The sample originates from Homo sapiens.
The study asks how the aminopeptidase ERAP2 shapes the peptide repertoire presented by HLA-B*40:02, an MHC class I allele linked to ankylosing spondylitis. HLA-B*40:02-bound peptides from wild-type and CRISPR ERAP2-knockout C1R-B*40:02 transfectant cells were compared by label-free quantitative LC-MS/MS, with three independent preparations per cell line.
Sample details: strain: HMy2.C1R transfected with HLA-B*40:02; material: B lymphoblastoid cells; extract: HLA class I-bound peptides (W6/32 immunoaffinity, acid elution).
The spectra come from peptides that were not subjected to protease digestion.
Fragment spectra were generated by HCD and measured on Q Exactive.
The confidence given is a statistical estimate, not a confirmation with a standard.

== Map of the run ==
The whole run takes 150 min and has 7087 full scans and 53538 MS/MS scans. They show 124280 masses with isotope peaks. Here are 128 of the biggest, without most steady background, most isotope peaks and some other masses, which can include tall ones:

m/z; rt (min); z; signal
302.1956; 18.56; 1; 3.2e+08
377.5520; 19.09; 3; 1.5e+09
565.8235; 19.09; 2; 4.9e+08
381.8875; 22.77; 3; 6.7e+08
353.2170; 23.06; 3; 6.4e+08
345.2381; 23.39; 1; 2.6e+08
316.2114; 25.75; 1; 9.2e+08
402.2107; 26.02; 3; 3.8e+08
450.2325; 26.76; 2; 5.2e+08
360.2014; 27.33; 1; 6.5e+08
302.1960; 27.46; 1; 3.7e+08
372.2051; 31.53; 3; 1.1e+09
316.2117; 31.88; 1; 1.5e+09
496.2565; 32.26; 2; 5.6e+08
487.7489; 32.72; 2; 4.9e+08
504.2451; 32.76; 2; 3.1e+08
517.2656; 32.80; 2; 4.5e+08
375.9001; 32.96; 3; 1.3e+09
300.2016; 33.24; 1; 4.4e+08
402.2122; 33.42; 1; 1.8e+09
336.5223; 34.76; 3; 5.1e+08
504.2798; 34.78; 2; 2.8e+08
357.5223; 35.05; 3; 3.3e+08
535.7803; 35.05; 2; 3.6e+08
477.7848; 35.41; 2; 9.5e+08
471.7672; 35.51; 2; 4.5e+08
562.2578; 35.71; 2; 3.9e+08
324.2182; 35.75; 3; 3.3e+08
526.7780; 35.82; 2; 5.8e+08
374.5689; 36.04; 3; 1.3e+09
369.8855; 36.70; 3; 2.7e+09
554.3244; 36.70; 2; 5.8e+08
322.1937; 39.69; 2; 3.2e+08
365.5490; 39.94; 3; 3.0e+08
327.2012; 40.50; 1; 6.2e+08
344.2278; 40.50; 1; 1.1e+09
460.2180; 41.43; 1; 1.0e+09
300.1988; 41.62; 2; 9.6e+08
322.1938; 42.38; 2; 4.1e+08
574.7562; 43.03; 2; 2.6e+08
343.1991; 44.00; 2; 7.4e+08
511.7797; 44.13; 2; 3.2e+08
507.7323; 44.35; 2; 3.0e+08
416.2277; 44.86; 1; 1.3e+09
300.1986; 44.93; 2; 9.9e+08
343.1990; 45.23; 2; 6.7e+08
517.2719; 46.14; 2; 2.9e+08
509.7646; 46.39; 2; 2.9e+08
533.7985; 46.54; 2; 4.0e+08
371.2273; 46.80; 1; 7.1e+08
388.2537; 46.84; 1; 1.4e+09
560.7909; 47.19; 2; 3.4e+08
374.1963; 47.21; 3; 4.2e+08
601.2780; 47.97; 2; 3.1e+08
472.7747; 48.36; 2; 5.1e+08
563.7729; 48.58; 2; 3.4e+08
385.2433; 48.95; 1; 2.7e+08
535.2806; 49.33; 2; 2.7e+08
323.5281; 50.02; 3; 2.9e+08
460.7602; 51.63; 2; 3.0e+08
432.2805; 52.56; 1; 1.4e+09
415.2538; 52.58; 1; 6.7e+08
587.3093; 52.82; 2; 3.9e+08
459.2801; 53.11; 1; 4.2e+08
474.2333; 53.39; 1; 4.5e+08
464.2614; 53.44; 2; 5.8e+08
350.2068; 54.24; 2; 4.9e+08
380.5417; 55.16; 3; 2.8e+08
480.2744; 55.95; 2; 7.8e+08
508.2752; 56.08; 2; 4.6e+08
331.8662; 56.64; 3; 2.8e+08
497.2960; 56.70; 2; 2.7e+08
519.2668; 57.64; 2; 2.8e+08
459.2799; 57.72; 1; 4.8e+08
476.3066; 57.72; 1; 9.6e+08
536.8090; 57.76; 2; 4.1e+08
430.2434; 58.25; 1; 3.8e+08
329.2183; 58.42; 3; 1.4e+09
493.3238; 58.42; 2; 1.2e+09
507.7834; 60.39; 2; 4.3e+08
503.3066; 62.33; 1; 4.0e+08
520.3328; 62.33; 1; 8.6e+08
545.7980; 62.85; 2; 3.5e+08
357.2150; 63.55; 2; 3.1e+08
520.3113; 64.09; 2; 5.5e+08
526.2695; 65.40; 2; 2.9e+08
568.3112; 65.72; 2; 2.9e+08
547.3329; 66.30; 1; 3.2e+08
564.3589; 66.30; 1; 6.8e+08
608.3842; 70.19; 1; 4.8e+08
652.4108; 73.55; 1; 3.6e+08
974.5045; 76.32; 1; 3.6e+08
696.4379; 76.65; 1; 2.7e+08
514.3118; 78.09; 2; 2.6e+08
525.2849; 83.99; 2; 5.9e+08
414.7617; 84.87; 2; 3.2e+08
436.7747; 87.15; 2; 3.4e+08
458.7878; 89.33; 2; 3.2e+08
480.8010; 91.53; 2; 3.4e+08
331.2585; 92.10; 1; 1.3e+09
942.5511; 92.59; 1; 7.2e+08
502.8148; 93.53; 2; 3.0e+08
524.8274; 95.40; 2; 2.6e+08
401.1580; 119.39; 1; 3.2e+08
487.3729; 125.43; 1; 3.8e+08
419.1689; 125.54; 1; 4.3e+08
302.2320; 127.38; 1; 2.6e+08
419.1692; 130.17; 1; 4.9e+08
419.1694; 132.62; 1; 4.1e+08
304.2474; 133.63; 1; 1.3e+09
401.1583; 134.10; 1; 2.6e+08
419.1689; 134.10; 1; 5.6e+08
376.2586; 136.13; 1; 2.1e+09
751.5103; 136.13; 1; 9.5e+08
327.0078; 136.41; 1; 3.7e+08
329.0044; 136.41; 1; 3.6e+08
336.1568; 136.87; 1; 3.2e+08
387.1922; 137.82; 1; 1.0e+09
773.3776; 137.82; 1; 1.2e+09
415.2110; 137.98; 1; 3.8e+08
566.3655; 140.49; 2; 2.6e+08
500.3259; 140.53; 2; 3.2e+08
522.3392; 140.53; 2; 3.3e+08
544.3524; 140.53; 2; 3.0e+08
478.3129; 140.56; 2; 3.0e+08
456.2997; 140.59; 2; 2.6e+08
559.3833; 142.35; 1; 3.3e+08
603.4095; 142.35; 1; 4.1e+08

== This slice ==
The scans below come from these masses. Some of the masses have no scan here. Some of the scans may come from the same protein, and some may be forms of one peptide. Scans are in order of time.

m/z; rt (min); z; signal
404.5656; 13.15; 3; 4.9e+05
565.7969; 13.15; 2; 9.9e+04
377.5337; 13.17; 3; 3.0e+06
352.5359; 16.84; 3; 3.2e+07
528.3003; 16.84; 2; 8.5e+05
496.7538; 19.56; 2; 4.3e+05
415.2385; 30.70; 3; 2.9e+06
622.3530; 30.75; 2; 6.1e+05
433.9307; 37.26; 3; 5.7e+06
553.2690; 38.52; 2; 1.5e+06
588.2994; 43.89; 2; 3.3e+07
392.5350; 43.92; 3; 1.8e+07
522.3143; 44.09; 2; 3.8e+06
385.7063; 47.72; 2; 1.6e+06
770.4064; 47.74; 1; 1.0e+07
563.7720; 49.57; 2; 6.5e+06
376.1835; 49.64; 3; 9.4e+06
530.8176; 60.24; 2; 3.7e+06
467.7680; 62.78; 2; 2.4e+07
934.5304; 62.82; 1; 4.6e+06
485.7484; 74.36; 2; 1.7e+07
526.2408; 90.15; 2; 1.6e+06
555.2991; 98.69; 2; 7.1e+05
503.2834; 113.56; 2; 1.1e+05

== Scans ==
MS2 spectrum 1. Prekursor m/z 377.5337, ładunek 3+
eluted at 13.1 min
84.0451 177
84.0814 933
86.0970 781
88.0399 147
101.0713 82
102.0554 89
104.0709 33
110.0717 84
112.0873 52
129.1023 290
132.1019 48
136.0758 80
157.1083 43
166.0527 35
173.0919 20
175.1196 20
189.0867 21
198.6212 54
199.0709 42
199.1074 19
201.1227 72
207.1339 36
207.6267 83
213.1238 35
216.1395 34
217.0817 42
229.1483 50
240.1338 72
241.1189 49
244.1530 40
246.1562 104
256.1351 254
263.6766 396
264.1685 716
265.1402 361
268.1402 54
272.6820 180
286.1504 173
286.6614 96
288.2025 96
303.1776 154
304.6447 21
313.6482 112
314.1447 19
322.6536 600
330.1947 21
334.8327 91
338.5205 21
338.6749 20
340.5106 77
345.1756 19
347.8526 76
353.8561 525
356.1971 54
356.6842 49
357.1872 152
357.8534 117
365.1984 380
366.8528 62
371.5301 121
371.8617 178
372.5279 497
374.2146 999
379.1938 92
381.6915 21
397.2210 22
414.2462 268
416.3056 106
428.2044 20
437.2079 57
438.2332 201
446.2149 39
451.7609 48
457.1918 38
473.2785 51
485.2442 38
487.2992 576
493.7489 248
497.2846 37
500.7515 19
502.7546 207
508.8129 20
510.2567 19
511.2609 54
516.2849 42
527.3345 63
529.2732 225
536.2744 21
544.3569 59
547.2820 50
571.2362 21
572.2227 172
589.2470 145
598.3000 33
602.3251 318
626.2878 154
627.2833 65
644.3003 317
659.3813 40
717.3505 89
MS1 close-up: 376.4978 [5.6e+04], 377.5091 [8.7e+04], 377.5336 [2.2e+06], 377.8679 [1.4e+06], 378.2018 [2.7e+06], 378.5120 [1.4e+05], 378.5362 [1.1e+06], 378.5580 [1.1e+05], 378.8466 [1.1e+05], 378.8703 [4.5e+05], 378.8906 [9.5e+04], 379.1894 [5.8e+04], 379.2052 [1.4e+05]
Top candidate: REKDDIQRA, 99%
Matched peaks:
y2: 246.1562
y3: 374.2146
y4: 487.2992
y4^2: 244.1530
y5: 602.3251
y6: 717.3505
b2: 286.1504
b3: 414.2462
b3^2: 207.6267
b4: 529.2732
b4^2: 265.1402
b5: 644.3003
b5^2: 322.6536
b6^2: 379.1938
y3-NH3: 357.1872
b2-H2O: 268.1402
b3-NH3: 397.2210
b3-H2O^2: 198.6212
b4-H2O: 511.2609
b4-H2O^2: 256.1351
b5-H2O: 626.2878
b5-H2O^2: 313.6482
parent-H2O^3: 371.5301
parent-NH3^3: 371.8617
E-H2O immonium: 84.0451
K-NH3 immonium: 84.0814
L/I immonium: 86.0970
D immonium: 88.0399
Q immonium: 101.0713
E immonium: 102.0554
R-NH3 immonium: 112.0873
Likely also present: KESEDQKRL [z=3] - y1 132.1019, y2 288.2025, b3 345.1756, y4 544.3569, b5 589.2470, y5 659.3813

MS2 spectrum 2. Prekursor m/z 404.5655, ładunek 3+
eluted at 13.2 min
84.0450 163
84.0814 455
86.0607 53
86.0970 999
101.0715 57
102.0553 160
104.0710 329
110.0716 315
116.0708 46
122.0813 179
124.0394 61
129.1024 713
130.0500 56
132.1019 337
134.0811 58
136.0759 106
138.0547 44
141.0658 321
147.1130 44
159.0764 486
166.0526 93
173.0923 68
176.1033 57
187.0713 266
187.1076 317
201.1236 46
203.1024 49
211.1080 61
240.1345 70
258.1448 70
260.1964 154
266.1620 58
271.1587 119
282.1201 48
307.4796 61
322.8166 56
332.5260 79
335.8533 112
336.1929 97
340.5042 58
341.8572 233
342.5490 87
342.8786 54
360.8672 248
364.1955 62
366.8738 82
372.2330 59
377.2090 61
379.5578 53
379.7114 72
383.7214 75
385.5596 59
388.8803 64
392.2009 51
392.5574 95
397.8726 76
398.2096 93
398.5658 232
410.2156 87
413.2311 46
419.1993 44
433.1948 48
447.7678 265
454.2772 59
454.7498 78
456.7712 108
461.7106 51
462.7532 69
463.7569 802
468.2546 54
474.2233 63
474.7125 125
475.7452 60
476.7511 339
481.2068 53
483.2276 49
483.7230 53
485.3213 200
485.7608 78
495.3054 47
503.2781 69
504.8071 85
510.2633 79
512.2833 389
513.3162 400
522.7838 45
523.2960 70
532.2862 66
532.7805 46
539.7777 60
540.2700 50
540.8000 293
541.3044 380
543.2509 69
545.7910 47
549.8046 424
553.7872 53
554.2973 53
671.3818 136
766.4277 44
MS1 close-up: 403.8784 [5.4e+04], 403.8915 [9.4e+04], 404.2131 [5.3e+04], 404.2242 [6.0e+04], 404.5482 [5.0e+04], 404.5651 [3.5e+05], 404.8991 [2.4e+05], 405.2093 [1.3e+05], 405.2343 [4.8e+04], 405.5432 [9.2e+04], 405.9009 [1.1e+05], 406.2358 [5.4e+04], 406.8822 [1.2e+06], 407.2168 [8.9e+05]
Top candidate: GELRSKSGHKL, 99%
Matched peaks:
y1: 132.1019
y2: 260.1964
y4: 454.2772
y5: 541.3044
y5^2: 271.1587
y8^2: 456.7712
y9^2: 513.3162
y10^3: 385.5596
b2: 187.0713
b6: 671.3818
b6^2: 336.1929
b7^2: 379.7114
b9^2: 476.7511
b10^2: 540.8000
y5-H2O: 523.2960
y8-H2O^2: 447.7678
y9-NH3^2: 504.8071
b10-NH3^2: 532.2862
a2: 159.0764
parent-H2O^3: 398.5658
SGH internal: 282.1201
RSK internal: 372.2330
KSGH internal: 410.2156
LRSK internal: 485.3213
E-H2O immonium: 84.0450
K-NH3 immonium: 84.0814
L/I immonium: 86.0970
E immonium: 102.0553
H immonium: 110.0716

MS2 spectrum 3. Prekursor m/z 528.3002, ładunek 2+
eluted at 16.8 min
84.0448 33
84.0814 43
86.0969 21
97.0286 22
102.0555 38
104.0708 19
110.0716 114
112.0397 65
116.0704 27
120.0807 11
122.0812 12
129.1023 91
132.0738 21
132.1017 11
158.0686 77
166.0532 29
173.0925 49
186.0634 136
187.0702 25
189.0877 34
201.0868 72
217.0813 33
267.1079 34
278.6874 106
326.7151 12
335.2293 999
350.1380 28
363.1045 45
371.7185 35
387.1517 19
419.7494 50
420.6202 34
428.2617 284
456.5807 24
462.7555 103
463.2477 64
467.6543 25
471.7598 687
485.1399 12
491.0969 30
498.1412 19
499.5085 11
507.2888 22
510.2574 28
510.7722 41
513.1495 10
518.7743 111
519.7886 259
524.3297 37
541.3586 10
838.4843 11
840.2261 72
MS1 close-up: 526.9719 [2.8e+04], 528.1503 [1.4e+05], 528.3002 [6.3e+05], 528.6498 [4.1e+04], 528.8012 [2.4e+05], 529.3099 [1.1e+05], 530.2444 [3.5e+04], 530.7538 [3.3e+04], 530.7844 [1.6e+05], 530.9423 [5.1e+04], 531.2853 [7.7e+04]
Top candidate: AEADKPRRL, 95%
Matched peaks:
y1: 132.1017
y4: 541.3586
y5^2: 335.2293
y7^2: 428.2617
b2: 201.0868
b4: 387.1517
b8^2: 462.7555
y4-NH3: 524.3297
y5-NH3^2: 326.7151
y7-NH3: 838.4843
y7-NH3^2: 419.7494
a2: 173.0925
parent-NH3^2: 519.7886
AD internal: 187.0702
E-H2O immonium: 84.0448
K-NH3 immonium: 84.0814
L/I immonium: 86.0969
E immonium: 102.0555

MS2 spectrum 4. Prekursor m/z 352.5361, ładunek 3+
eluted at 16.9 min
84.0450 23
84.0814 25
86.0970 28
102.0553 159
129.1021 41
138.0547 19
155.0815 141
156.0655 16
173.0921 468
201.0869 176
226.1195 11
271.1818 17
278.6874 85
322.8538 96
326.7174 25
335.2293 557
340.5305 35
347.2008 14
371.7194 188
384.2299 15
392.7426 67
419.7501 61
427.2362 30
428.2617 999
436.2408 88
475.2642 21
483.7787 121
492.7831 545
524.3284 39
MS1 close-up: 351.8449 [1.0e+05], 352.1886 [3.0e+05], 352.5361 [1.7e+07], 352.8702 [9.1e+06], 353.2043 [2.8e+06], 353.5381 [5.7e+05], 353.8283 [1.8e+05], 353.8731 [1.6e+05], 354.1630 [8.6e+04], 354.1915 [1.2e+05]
The same neutral mass as scan 3, at another charge and at about the same time. Recurring here: scan 3's b2, y5^2 and y7^2.
Top candidate: AEADKPRRL, 99%
Matched peaks:
y4^2: 271.1818
y5^2: 335.2293
y6^2: 392.7426
y7^2: 428.2617
y8^2: 492.7831
b2: 201.0869
y4-NH3: 524.3284
y5-NH3^2: 326.7174
y6-NH3^2: 384.2299
y7-NH3^2: 419.7501
y8-H2O^2: 483.7787
a2: 173.0921
E-H2O immonium: 84.0450
K-NH3 immonium: 84.0814
L/I immonium: 86.0970
E immonium: 102.0553

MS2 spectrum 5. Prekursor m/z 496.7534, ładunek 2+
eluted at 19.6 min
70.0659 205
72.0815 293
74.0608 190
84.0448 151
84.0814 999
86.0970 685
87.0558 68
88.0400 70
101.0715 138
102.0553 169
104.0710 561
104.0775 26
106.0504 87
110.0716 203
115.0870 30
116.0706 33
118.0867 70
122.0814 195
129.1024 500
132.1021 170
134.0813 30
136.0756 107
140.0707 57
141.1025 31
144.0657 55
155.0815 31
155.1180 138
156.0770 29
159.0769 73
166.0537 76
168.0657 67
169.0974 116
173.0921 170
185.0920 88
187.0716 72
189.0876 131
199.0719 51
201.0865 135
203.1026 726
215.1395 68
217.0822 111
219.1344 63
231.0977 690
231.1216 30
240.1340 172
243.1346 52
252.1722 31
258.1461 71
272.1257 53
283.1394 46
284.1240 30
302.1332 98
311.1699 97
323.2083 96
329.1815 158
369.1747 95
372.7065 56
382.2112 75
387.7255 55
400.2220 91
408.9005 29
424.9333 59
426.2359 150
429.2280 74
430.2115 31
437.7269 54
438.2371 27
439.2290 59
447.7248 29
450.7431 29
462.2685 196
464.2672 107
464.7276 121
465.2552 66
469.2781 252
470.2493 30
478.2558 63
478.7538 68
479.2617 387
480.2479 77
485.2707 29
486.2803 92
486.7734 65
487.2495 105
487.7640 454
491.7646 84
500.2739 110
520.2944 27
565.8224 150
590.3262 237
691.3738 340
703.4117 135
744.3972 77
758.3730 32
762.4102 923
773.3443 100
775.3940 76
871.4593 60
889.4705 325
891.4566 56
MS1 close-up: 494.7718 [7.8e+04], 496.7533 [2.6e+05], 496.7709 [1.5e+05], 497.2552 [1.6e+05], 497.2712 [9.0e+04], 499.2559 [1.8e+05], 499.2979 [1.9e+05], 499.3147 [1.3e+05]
Top candidate: TEATQSRTV, 99%
Matched peaks:
y1: 118.0867
y2: 219.1344
y4: 462.2685
y5: 590.3262
y6: 691.3738
y7: 762.4102
y8: 891.4566
b2: 231.0977
b3: 302.1332
y7-H2O: 744.3972
y7-H2O^2: 372.7065
b3-H2O: 284.1240
a1: 74.0608
a2: 203.1026
V immonium: 72.0815
E-H2O immonium: 84.0448
Q immonium: 101.0715
E immonium: 102.0553

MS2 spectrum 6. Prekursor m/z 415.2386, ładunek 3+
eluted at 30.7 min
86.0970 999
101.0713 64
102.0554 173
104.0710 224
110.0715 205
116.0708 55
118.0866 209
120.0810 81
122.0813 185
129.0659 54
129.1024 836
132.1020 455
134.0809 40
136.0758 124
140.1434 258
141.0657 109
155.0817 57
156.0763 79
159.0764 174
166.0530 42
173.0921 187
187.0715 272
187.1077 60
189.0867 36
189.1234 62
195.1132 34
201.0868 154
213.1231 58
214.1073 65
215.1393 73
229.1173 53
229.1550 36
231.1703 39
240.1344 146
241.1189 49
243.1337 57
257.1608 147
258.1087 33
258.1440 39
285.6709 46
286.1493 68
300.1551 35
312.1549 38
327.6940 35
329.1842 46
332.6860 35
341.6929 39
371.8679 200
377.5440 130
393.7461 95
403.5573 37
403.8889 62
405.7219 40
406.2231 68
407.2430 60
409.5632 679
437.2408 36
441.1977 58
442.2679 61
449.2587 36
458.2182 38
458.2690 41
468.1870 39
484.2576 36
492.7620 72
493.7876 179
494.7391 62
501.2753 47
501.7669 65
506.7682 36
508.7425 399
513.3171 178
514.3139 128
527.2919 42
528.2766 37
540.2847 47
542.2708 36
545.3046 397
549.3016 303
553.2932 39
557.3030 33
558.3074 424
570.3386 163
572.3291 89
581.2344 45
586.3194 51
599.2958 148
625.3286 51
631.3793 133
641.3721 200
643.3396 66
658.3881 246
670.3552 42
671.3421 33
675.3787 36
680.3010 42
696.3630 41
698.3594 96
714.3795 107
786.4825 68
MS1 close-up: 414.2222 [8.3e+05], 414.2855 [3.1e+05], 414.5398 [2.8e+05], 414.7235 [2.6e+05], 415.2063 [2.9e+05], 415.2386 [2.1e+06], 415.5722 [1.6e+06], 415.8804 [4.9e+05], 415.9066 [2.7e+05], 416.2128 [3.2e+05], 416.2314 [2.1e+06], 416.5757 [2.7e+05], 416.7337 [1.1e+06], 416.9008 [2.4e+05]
Top candidate: KEAEKLERQL, 99%
Matched peaks:
y1: 132.1020
y4: 545.3046
y5: 658.3881
y6: 786.4825
y6^2: 393.7461
y7^2: 458.2690
y8^2: 493.7876
y9^2: 558.3074
b2: 258.1440
b3: 329.1842
b5: 586.3194
y2-NH3: 243.1337
y4-H2O: 527.2919
y4-NH3: 528.2766
y7-H2O^2: 449.2587
y9-H2O^2: 549.3016
b2-H2O: 240.1344
b2-NH3: 241.1189
b3-NH3: 312.1549
b4-NH3: 441.1977
b6-NH3^2: 341.6929
b7-H2O^2: 405.7219
parent-NH3^3: 409.5632
AEKL internal: 442.2679
L/I immonium: 86.0970
Q immonium: 101.0713
E immonium: 102.0554

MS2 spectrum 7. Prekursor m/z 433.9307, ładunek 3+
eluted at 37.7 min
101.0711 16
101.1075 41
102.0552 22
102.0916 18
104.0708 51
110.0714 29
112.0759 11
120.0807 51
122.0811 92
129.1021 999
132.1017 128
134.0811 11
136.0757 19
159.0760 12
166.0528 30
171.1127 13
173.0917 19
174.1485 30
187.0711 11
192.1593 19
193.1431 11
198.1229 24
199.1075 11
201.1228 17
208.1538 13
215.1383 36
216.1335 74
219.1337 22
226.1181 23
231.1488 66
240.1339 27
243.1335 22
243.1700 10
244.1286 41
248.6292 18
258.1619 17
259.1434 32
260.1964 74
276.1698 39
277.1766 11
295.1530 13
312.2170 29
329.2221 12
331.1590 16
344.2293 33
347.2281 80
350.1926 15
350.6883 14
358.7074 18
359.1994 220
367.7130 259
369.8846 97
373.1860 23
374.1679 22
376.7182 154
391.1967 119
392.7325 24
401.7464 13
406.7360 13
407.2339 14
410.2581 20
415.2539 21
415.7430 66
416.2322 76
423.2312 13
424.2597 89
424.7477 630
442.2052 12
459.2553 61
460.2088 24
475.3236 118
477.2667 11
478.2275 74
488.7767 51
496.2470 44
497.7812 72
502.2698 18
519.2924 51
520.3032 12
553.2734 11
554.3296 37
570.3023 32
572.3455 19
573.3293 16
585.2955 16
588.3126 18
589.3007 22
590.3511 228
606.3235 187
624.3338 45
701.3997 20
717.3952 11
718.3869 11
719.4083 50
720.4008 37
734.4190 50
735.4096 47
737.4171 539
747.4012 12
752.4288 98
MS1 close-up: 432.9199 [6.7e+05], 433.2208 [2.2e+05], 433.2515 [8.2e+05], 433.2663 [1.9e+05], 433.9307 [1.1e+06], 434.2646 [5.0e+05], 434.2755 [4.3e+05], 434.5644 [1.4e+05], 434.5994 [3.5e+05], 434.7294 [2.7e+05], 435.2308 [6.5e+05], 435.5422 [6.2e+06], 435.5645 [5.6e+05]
Top candidate: unknown

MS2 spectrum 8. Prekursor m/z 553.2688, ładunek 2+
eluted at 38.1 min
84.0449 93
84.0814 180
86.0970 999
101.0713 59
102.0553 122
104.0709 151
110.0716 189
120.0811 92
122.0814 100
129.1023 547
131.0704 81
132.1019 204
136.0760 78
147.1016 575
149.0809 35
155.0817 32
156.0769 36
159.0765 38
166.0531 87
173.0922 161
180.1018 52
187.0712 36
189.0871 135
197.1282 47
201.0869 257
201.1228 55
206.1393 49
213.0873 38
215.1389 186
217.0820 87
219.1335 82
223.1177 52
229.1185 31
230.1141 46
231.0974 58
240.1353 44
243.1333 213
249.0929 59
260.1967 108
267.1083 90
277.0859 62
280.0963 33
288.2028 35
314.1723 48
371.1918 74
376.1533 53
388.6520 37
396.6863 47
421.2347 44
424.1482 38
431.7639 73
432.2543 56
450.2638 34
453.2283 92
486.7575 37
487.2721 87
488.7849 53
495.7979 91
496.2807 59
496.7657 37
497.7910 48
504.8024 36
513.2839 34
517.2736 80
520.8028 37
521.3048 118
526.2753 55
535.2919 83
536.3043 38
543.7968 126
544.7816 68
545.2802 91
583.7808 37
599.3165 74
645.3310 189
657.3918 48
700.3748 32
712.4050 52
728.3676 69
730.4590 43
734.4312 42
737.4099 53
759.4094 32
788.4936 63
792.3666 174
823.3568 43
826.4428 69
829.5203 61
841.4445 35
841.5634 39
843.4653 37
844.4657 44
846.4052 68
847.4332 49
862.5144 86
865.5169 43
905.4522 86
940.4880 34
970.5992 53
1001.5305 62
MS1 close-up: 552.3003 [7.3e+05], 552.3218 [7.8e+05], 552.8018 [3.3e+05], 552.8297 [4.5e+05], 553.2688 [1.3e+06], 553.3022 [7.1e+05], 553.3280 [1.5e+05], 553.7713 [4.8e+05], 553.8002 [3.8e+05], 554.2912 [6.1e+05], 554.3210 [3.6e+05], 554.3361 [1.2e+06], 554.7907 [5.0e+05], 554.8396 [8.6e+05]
Top candidate: AEIM(ox)QNDRL, 99%
Matched peaks:
y1: 132.1019
y2: 288.2028
y4: 517.2736
y5: 645.3310
y6: 792.3666
y6^2: 396.6863
y7: 905.4522
y7^2: 453.2283
b2: 201.0869
b3: 314.1723
y6-CH4SO: 728.3676
a2: 173.0922
E-H2O immonium: 84.0449
L/I immonium: 86.0970
Q immonium: 101.0713
E immonium: 102.0553

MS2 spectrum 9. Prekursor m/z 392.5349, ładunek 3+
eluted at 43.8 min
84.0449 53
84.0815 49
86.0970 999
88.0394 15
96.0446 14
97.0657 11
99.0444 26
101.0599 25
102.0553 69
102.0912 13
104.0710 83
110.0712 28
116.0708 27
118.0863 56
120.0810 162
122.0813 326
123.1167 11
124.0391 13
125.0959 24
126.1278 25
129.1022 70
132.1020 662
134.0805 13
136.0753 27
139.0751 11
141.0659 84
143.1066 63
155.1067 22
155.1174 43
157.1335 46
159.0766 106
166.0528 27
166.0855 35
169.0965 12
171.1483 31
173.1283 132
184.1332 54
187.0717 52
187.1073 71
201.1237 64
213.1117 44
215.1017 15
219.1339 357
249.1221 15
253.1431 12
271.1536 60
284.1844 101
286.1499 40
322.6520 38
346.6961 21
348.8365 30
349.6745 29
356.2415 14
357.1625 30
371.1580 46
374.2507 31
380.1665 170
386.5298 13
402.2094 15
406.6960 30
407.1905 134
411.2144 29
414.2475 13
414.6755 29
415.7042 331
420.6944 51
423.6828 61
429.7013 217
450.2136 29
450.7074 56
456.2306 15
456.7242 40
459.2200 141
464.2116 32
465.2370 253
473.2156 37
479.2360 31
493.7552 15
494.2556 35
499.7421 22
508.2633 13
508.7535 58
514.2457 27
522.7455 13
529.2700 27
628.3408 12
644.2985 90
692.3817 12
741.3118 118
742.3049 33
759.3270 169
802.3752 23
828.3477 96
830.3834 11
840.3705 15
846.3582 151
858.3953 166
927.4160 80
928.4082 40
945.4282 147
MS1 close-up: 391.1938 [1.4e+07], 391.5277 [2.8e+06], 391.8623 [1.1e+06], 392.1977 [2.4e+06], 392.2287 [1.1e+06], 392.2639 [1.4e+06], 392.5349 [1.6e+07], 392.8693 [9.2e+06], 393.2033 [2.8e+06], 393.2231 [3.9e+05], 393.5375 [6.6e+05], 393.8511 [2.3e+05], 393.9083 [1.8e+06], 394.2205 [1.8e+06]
Top candidate: REKDDDVVSL, 99%
Matched peaks:
y1: 132.1020
y2: 219.1339
b2: 286.1499
b3: 414.2475
b4: 529.2700
b5: 644.2985
b5^2: 322.6520
b6: 759.3270
b6^2: 380.1665
b7: 858.3953
b7^2: 429.7013
b8^2: 479.2360
y2-H2O: 201.1237
b6-H2O: 741.3118
b6-NH3: 742.3049
b6-H2O^2: 371.1580
b7-H2O^2: 420.6944
parent-H2O^3: 386.5298
VS-H2O internal: 169.0965
VS internal: 187.1073
DV internal: 215.1017
E-H2O immonium: 84.0449
K-NH3 immonium: 84.0815
L/I immonium: 86.0970
D immonium: 88.0394
E immonium: 102.0553

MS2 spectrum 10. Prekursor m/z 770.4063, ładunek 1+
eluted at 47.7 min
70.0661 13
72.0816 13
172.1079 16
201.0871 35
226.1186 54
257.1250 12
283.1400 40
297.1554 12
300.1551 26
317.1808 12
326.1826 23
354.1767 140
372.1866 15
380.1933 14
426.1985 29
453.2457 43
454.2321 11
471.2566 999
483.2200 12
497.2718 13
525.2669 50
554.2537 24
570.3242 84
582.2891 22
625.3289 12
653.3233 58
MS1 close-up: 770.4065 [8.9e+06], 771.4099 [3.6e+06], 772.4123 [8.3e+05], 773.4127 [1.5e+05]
Top candidate: AEVPGAGAV, 99%
Matched peaks:
y4: 317.1808
y6: 471.2566
y7: 570.3242
b2: 201.0871
b3: 300.1551
b5: 454.2321
b6: 525.2669
b7: 582.2891
b8: 653.3233
a6: 497.2718
a8: 625.3289
PGA internal: 226.1186
GAGA internal: 257.1250
PGAG internal: 283.1400
PGAGA internal: 354.1767
P immonium: 70.0661
V immonium: 72.0816

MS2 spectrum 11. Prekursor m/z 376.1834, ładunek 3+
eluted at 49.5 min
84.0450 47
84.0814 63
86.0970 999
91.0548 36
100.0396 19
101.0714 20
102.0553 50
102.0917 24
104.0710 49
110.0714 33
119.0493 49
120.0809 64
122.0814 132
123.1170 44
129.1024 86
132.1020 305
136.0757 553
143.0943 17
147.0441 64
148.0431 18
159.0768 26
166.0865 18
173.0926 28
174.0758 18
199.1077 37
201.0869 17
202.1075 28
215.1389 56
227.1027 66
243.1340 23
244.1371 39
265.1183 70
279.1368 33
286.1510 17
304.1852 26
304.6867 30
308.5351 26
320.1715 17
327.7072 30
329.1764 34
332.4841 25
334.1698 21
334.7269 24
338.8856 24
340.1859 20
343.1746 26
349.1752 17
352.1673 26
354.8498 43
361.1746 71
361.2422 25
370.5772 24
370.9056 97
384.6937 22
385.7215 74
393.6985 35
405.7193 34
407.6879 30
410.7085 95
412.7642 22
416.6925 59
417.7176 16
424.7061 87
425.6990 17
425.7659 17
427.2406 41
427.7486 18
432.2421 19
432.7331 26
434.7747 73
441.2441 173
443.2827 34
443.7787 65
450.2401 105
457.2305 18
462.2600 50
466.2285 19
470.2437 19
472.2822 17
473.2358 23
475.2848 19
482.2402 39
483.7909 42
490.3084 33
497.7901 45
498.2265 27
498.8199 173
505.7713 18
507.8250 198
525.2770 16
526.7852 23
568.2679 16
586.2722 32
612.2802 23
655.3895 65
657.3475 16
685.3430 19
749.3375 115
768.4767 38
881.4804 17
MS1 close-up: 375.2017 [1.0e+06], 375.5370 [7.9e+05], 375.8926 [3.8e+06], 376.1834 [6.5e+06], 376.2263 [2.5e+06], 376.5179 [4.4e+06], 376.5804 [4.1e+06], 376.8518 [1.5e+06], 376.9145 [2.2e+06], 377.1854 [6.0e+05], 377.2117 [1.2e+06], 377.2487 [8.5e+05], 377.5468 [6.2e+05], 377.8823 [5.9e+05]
Top candidate: YEYRHVM(ox)L, 99%
Matched peaks:
y1: 132.1020
y2: 279.1368
y6^2: 417.7176
y7^2: 482.2402
b4: 612.2802
b5: 749.3375
b6^2: 424.7061
b7^2: 498.2265
y2-CH4SO: 215.1389
y6-CH4SO^2: 385.7215
y7-CH4SO^2: 450.2401
y7-H2O^2: 473.2358
a2: 265.1183
parent-CH4SO^3: 354.8498
YRH internal: 457.2305
EYRH internal: 586.2722
E-H2O immonium: 84.0450
L/I immonium: 86.0970
E immonium: 102.0553
H immonium: 110.0714
Y immonium: 136.0757

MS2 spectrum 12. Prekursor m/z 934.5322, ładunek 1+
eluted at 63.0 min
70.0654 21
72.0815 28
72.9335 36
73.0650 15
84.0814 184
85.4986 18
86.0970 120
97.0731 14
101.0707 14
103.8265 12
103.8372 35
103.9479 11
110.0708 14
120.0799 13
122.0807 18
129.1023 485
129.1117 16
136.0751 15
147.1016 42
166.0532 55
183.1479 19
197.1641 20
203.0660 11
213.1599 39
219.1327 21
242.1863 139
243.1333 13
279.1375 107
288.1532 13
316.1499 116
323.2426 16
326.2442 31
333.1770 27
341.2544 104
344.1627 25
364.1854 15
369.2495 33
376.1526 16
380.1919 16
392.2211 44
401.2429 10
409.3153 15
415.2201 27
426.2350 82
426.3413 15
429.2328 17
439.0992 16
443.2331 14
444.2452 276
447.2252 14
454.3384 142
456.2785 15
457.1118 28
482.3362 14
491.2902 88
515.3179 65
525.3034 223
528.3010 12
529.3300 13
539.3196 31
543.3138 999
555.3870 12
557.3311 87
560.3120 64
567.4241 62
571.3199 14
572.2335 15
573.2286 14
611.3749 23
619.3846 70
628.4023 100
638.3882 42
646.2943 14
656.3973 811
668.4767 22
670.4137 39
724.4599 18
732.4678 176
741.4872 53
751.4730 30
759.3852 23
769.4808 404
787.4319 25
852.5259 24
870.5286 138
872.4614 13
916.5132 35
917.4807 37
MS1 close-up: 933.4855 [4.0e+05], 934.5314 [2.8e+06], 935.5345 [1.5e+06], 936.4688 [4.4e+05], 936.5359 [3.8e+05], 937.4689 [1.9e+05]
Top candidate: SDLKVILM(ox), 99%
Matched peaks:
y1: 166.0532
y2: 279.1375
y3: 392.2211
y4: 491.2902
y5: 619.3846
y6: 732.4678
b2: 203.0660
b3: 316.1499
b4: 444.2452
b5: 543.3138
b6: 656.3973
b7: 769.4808
y5-CH4SO: 555.3870
b4-H2O: 426.2350
b5-H2O: 525.3034
b6-H2O: 638.3882
b7-H2O: 751.4730
a3: 288.1532
a5: 515.3179
a6: 628.4023
a7: 741.4872
parent-CH4SO: 870.5286
parent-H2O: 916.5132
VI internal: 213.1599
LK internal: 242.1863
VIL internal: 326.2442
LKV internal: 341.2544
LKVI internal: 454.3384
DLKV internal: 456.2785
V immonium: 72.0815
K-NH3 immonium: 84.0814
L/I immonium: 86.0970

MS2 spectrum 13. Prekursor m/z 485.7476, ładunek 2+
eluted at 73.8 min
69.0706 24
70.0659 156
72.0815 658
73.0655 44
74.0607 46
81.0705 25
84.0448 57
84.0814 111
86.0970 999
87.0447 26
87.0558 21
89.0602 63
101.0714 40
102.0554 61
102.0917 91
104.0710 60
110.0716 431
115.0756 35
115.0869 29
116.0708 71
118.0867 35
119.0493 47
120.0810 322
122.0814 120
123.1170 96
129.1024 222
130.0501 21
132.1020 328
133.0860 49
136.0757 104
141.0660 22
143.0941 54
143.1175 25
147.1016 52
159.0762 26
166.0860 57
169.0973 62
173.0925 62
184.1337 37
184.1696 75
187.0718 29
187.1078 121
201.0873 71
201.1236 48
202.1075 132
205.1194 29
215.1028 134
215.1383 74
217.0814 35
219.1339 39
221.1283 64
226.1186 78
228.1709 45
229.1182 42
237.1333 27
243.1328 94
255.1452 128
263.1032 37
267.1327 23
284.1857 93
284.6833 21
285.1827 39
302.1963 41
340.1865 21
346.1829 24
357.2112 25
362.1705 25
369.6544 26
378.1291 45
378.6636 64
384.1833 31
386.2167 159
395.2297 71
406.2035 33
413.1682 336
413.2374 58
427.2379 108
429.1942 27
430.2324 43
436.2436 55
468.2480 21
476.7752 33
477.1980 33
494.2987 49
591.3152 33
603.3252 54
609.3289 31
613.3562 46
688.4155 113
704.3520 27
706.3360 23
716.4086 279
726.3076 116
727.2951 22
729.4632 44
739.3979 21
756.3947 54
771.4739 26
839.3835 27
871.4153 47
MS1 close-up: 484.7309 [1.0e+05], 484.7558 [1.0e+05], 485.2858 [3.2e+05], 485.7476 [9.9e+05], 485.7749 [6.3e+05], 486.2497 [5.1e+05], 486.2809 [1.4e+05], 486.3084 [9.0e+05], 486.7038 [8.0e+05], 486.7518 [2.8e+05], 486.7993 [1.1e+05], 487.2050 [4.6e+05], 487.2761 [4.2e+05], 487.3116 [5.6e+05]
Top candidate: VDFDVKTF, 99%
Matched peaks:
y1: 166.0860
y2: 267.1327
y3: 395.2297
y4: 494.2987
y5: 609.3289
y6: 756.3947
y7: 871.4153
b2: 215.1028
b3: 362.1705
b4: 477.1980
b6: 704.3520
y5-H2O: 591.3152
a2: 187.1078
V immonium: 72.0815
T immonium: 74.0607
K-NH3 immonium: 84.0814
F immonium: 120.0810

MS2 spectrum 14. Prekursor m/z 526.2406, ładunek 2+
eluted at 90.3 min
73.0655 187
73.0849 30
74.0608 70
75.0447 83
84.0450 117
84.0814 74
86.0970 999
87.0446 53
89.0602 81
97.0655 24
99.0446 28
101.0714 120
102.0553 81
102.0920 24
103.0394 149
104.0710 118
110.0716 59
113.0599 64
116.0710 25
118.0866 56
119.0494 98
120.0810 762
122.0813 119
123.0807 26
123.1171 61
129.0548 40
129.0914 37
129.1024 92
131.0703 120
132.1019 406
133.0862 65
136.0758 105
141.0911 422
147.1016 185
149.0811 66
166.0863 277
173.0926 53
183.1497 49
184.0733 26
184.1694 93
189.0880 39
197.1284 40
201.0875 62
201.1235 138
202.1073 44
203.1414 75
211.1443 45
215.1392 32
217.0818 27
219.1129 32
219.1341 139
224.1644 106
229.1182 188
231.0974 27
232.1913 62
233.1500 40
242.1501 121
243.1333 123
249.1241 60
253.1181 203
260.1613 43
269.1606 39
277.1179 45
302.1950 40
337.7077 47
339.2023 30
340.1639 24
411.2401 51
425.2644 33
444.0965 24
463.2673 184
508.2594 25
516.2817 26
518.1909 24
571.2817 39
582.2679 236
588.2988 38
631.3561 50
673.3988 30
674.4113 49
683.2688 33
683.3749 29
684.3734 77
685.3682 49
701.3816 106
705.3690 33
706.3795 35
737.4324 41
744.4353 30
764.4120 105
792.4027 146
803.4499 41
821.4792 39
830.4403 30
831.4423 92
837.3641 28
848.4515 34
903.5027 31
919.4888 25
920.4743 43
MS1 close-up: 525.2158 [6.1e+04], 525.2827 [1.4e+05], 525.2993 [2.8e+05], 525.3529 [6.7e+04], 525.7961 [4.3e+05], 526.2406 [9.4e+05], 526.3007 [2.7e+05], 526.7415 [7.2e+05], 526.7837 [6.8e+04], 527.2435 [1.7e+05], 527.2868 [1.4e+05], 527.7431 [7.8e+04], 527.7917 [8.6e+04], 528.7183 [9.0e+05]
Top candidate: unassigned

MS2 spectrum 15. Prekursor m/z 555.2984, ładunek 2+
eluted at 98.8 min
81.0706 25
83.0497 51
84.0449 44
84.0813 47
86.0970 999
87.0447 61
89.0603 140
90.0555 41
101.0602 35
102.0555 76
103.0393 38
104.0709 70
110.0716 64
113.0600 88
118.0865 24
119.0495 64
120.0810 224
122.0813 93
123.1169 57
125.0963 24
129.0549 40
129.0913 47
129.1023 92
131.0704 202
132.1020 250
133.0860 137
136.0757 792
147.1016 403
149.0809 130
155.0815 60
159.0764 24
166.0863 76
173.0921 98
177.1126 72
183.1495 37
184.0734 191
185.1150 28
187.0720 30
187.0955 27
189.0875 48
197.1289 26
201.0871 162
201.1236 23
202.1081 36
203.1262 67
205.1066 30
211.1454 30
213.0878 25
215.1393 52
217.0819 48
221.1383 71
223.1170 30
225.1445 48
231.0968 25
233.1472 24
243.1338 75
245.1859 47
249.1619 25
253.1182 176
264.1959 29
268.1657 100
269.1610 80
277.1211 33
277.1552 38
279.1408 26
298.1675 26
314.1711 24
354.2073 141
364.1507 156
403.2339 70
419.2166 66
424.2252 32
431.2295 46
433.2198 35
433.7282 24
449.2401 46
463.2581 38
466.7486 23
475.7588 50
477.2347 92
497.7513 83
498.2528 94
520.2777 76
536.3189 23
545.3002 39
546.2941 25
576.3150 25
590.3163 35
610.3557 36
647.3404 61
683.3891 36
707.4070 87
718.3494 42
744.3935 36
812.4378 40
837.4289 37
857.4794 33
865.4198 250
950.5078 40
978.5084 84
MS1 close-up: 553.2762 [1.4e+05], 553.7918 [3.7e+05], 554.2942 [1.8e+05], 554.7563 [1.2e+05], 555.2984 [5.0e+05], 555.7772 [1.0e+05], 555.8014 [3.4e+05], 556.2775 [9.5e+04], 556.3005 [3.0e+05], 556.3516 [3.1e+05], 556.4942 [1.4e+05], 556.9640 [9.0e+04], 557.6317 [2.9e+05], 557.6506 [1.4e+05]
Top candidate: AEYLLGPLYA, 99%
Matched peaks:
y1: 90.0555
y2: 253.1182
y4: 463.2581
y5: 520.2777
b2: 201.0871
b3: 364.1507
b4: 477.2347
b5: 590.3163
b6: 647.3404
b7: 744.3935
b8: 857.4794
a2: 173.0921
a4: 449.2401
parent-H2O^2: 546.2941
LGP internal: 268.1657
GPLY internal: 431.2295
E-H2O immonium: 84.0449
L/I immonium: 86.0970
E immonium: 102.0555
Y immonium: 136.0757

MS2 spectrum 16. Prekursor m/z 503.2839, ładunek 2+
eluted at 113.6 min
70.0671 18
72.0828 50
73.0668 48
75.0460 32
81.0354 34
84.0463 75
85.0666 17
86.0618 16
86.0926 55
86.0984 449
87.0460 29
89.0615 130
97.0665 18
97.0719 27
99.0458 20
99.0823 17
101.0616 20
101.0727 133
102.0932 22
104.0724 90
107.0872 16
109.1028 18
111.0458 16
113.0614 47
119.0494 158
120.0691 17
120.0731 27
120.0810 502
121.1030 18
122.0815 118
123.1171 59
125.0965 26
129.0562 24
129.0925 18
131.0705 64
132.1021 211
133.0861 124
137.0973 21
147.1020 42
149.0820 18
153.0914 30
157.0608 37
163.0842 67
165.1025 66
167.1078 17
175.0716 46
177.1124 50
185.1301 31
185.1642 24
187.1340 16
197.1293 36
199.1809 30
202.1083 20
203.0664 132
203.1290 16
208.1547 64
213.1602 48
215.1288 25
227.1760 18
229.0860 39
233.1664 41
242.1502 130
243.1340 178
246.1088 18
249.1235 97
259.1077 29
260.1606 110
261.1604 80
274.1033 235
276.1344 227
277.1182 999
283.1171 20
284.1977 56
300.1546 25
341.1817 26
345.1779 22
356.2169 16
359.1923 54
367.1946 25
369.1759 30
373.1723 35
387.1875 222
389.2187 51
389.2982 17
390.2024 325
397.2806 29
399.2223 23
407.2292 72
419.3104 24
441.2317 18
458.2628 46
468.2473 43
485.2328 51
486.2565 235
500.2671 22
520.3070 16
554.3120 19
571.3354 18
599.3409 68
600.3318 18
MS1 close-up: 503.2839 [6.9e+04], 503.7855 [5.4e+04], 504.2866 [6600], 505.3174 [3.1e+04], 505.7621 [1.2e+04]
Top candidate: SDALVIFQL, 99%
Matched peaks:
y1: 132.1021
y2: 260.1606
y3: 407.2292
b2: 203.0664
b3: 274.1033
b4: 387.1875
b5: 486.2565
b6: 599.3409
y2-H2O: 242.1502
y2-NH3: 243.1340
y3-H2O: 389.2187
y3-NH3: 390.2024
b4-H2O: 369.1759
b5-H2O: 468.2473
a2: 175.0716
a3: 246.1088
a4: 359.1923
a5: 458.2628
ALV internal: 284.1977
DAL internal: 300.1546
ALVI internal: 397.2806
DALV internal: 399.2223
V immonium: 72.0828
L/I immonium: 86.0984
F immonium: 120.0810

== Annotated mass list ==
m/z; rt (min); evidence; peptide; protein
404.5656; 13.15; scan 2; GELRSKSGHKL; NET1
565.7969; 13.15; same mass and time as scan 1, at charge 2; REKDDIQRA; LCP1
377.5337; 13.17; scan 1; REKDDIQRA; LCP1
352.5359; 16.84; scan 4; AEADKPRRL; NOP53
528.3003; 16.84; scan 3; AEADKPRRL; NOP53
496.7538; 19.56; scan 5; TEATQSRTV; GON4L
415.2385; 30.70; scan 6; KEAEKLERQL; NOP53
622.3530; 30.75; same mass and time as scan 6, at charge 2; KEAEKLERQL; NOP53
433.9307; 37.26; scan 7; no label; -
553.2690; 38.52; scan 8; AEIM(ox)QNDRL; PPM1L
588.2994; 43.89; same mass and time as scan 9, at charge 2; REKDDDVVSL; NET1
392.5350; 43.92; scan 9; REKDDDVVSL; NET1
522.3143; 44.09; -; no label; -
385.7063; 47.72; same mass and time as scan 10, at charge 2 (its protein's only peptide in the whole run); AEVPGAGAV; SAP30 (rests on one peptide)
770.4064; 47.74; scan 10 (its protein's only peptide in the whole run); AEVPGAGAV; SAP30 (rests on one peptide)
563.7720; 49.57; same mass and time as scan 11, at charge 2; YEYRHVM(ox)L; CKS2
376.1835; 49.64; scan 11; YEYRHVM(ox)L; CKS2
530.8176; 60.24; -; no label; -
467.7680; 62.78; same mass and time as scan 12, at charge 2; SDLKVILM(ox); DHX36
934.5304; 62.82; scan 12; SDLKVILM(ox); DHX36
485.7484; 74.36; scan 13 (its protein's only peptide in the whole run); VDFDVKTF; BRPF1 (rests on one peptide)
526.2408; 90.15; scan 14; no label; -
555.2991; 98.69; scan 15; AEYLLGPLYA; ATR
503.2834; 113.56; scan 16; SDALVIFQL; LCP1

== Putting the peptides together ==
- Scans 1 and 16: 2 peptides of Plastin-2 (LCP1, P13796). These scans cover residues 326-334 and 421-429 of its 627 residues.
- Scans 2 and 9: 2 peptides of Neuroepithelial cell-transforming gene 1 protein (NET1, Q7Z628). These scans cover residues 70-79 and 391-401 of its 596 residues.
- Scans 3, 4 and 6: 2 peptides of Ribosome biogenesis protein NOP53 (NOP53, Q9NZM5). These scans cover residues 270-279 and 398-406 of its 478 residues.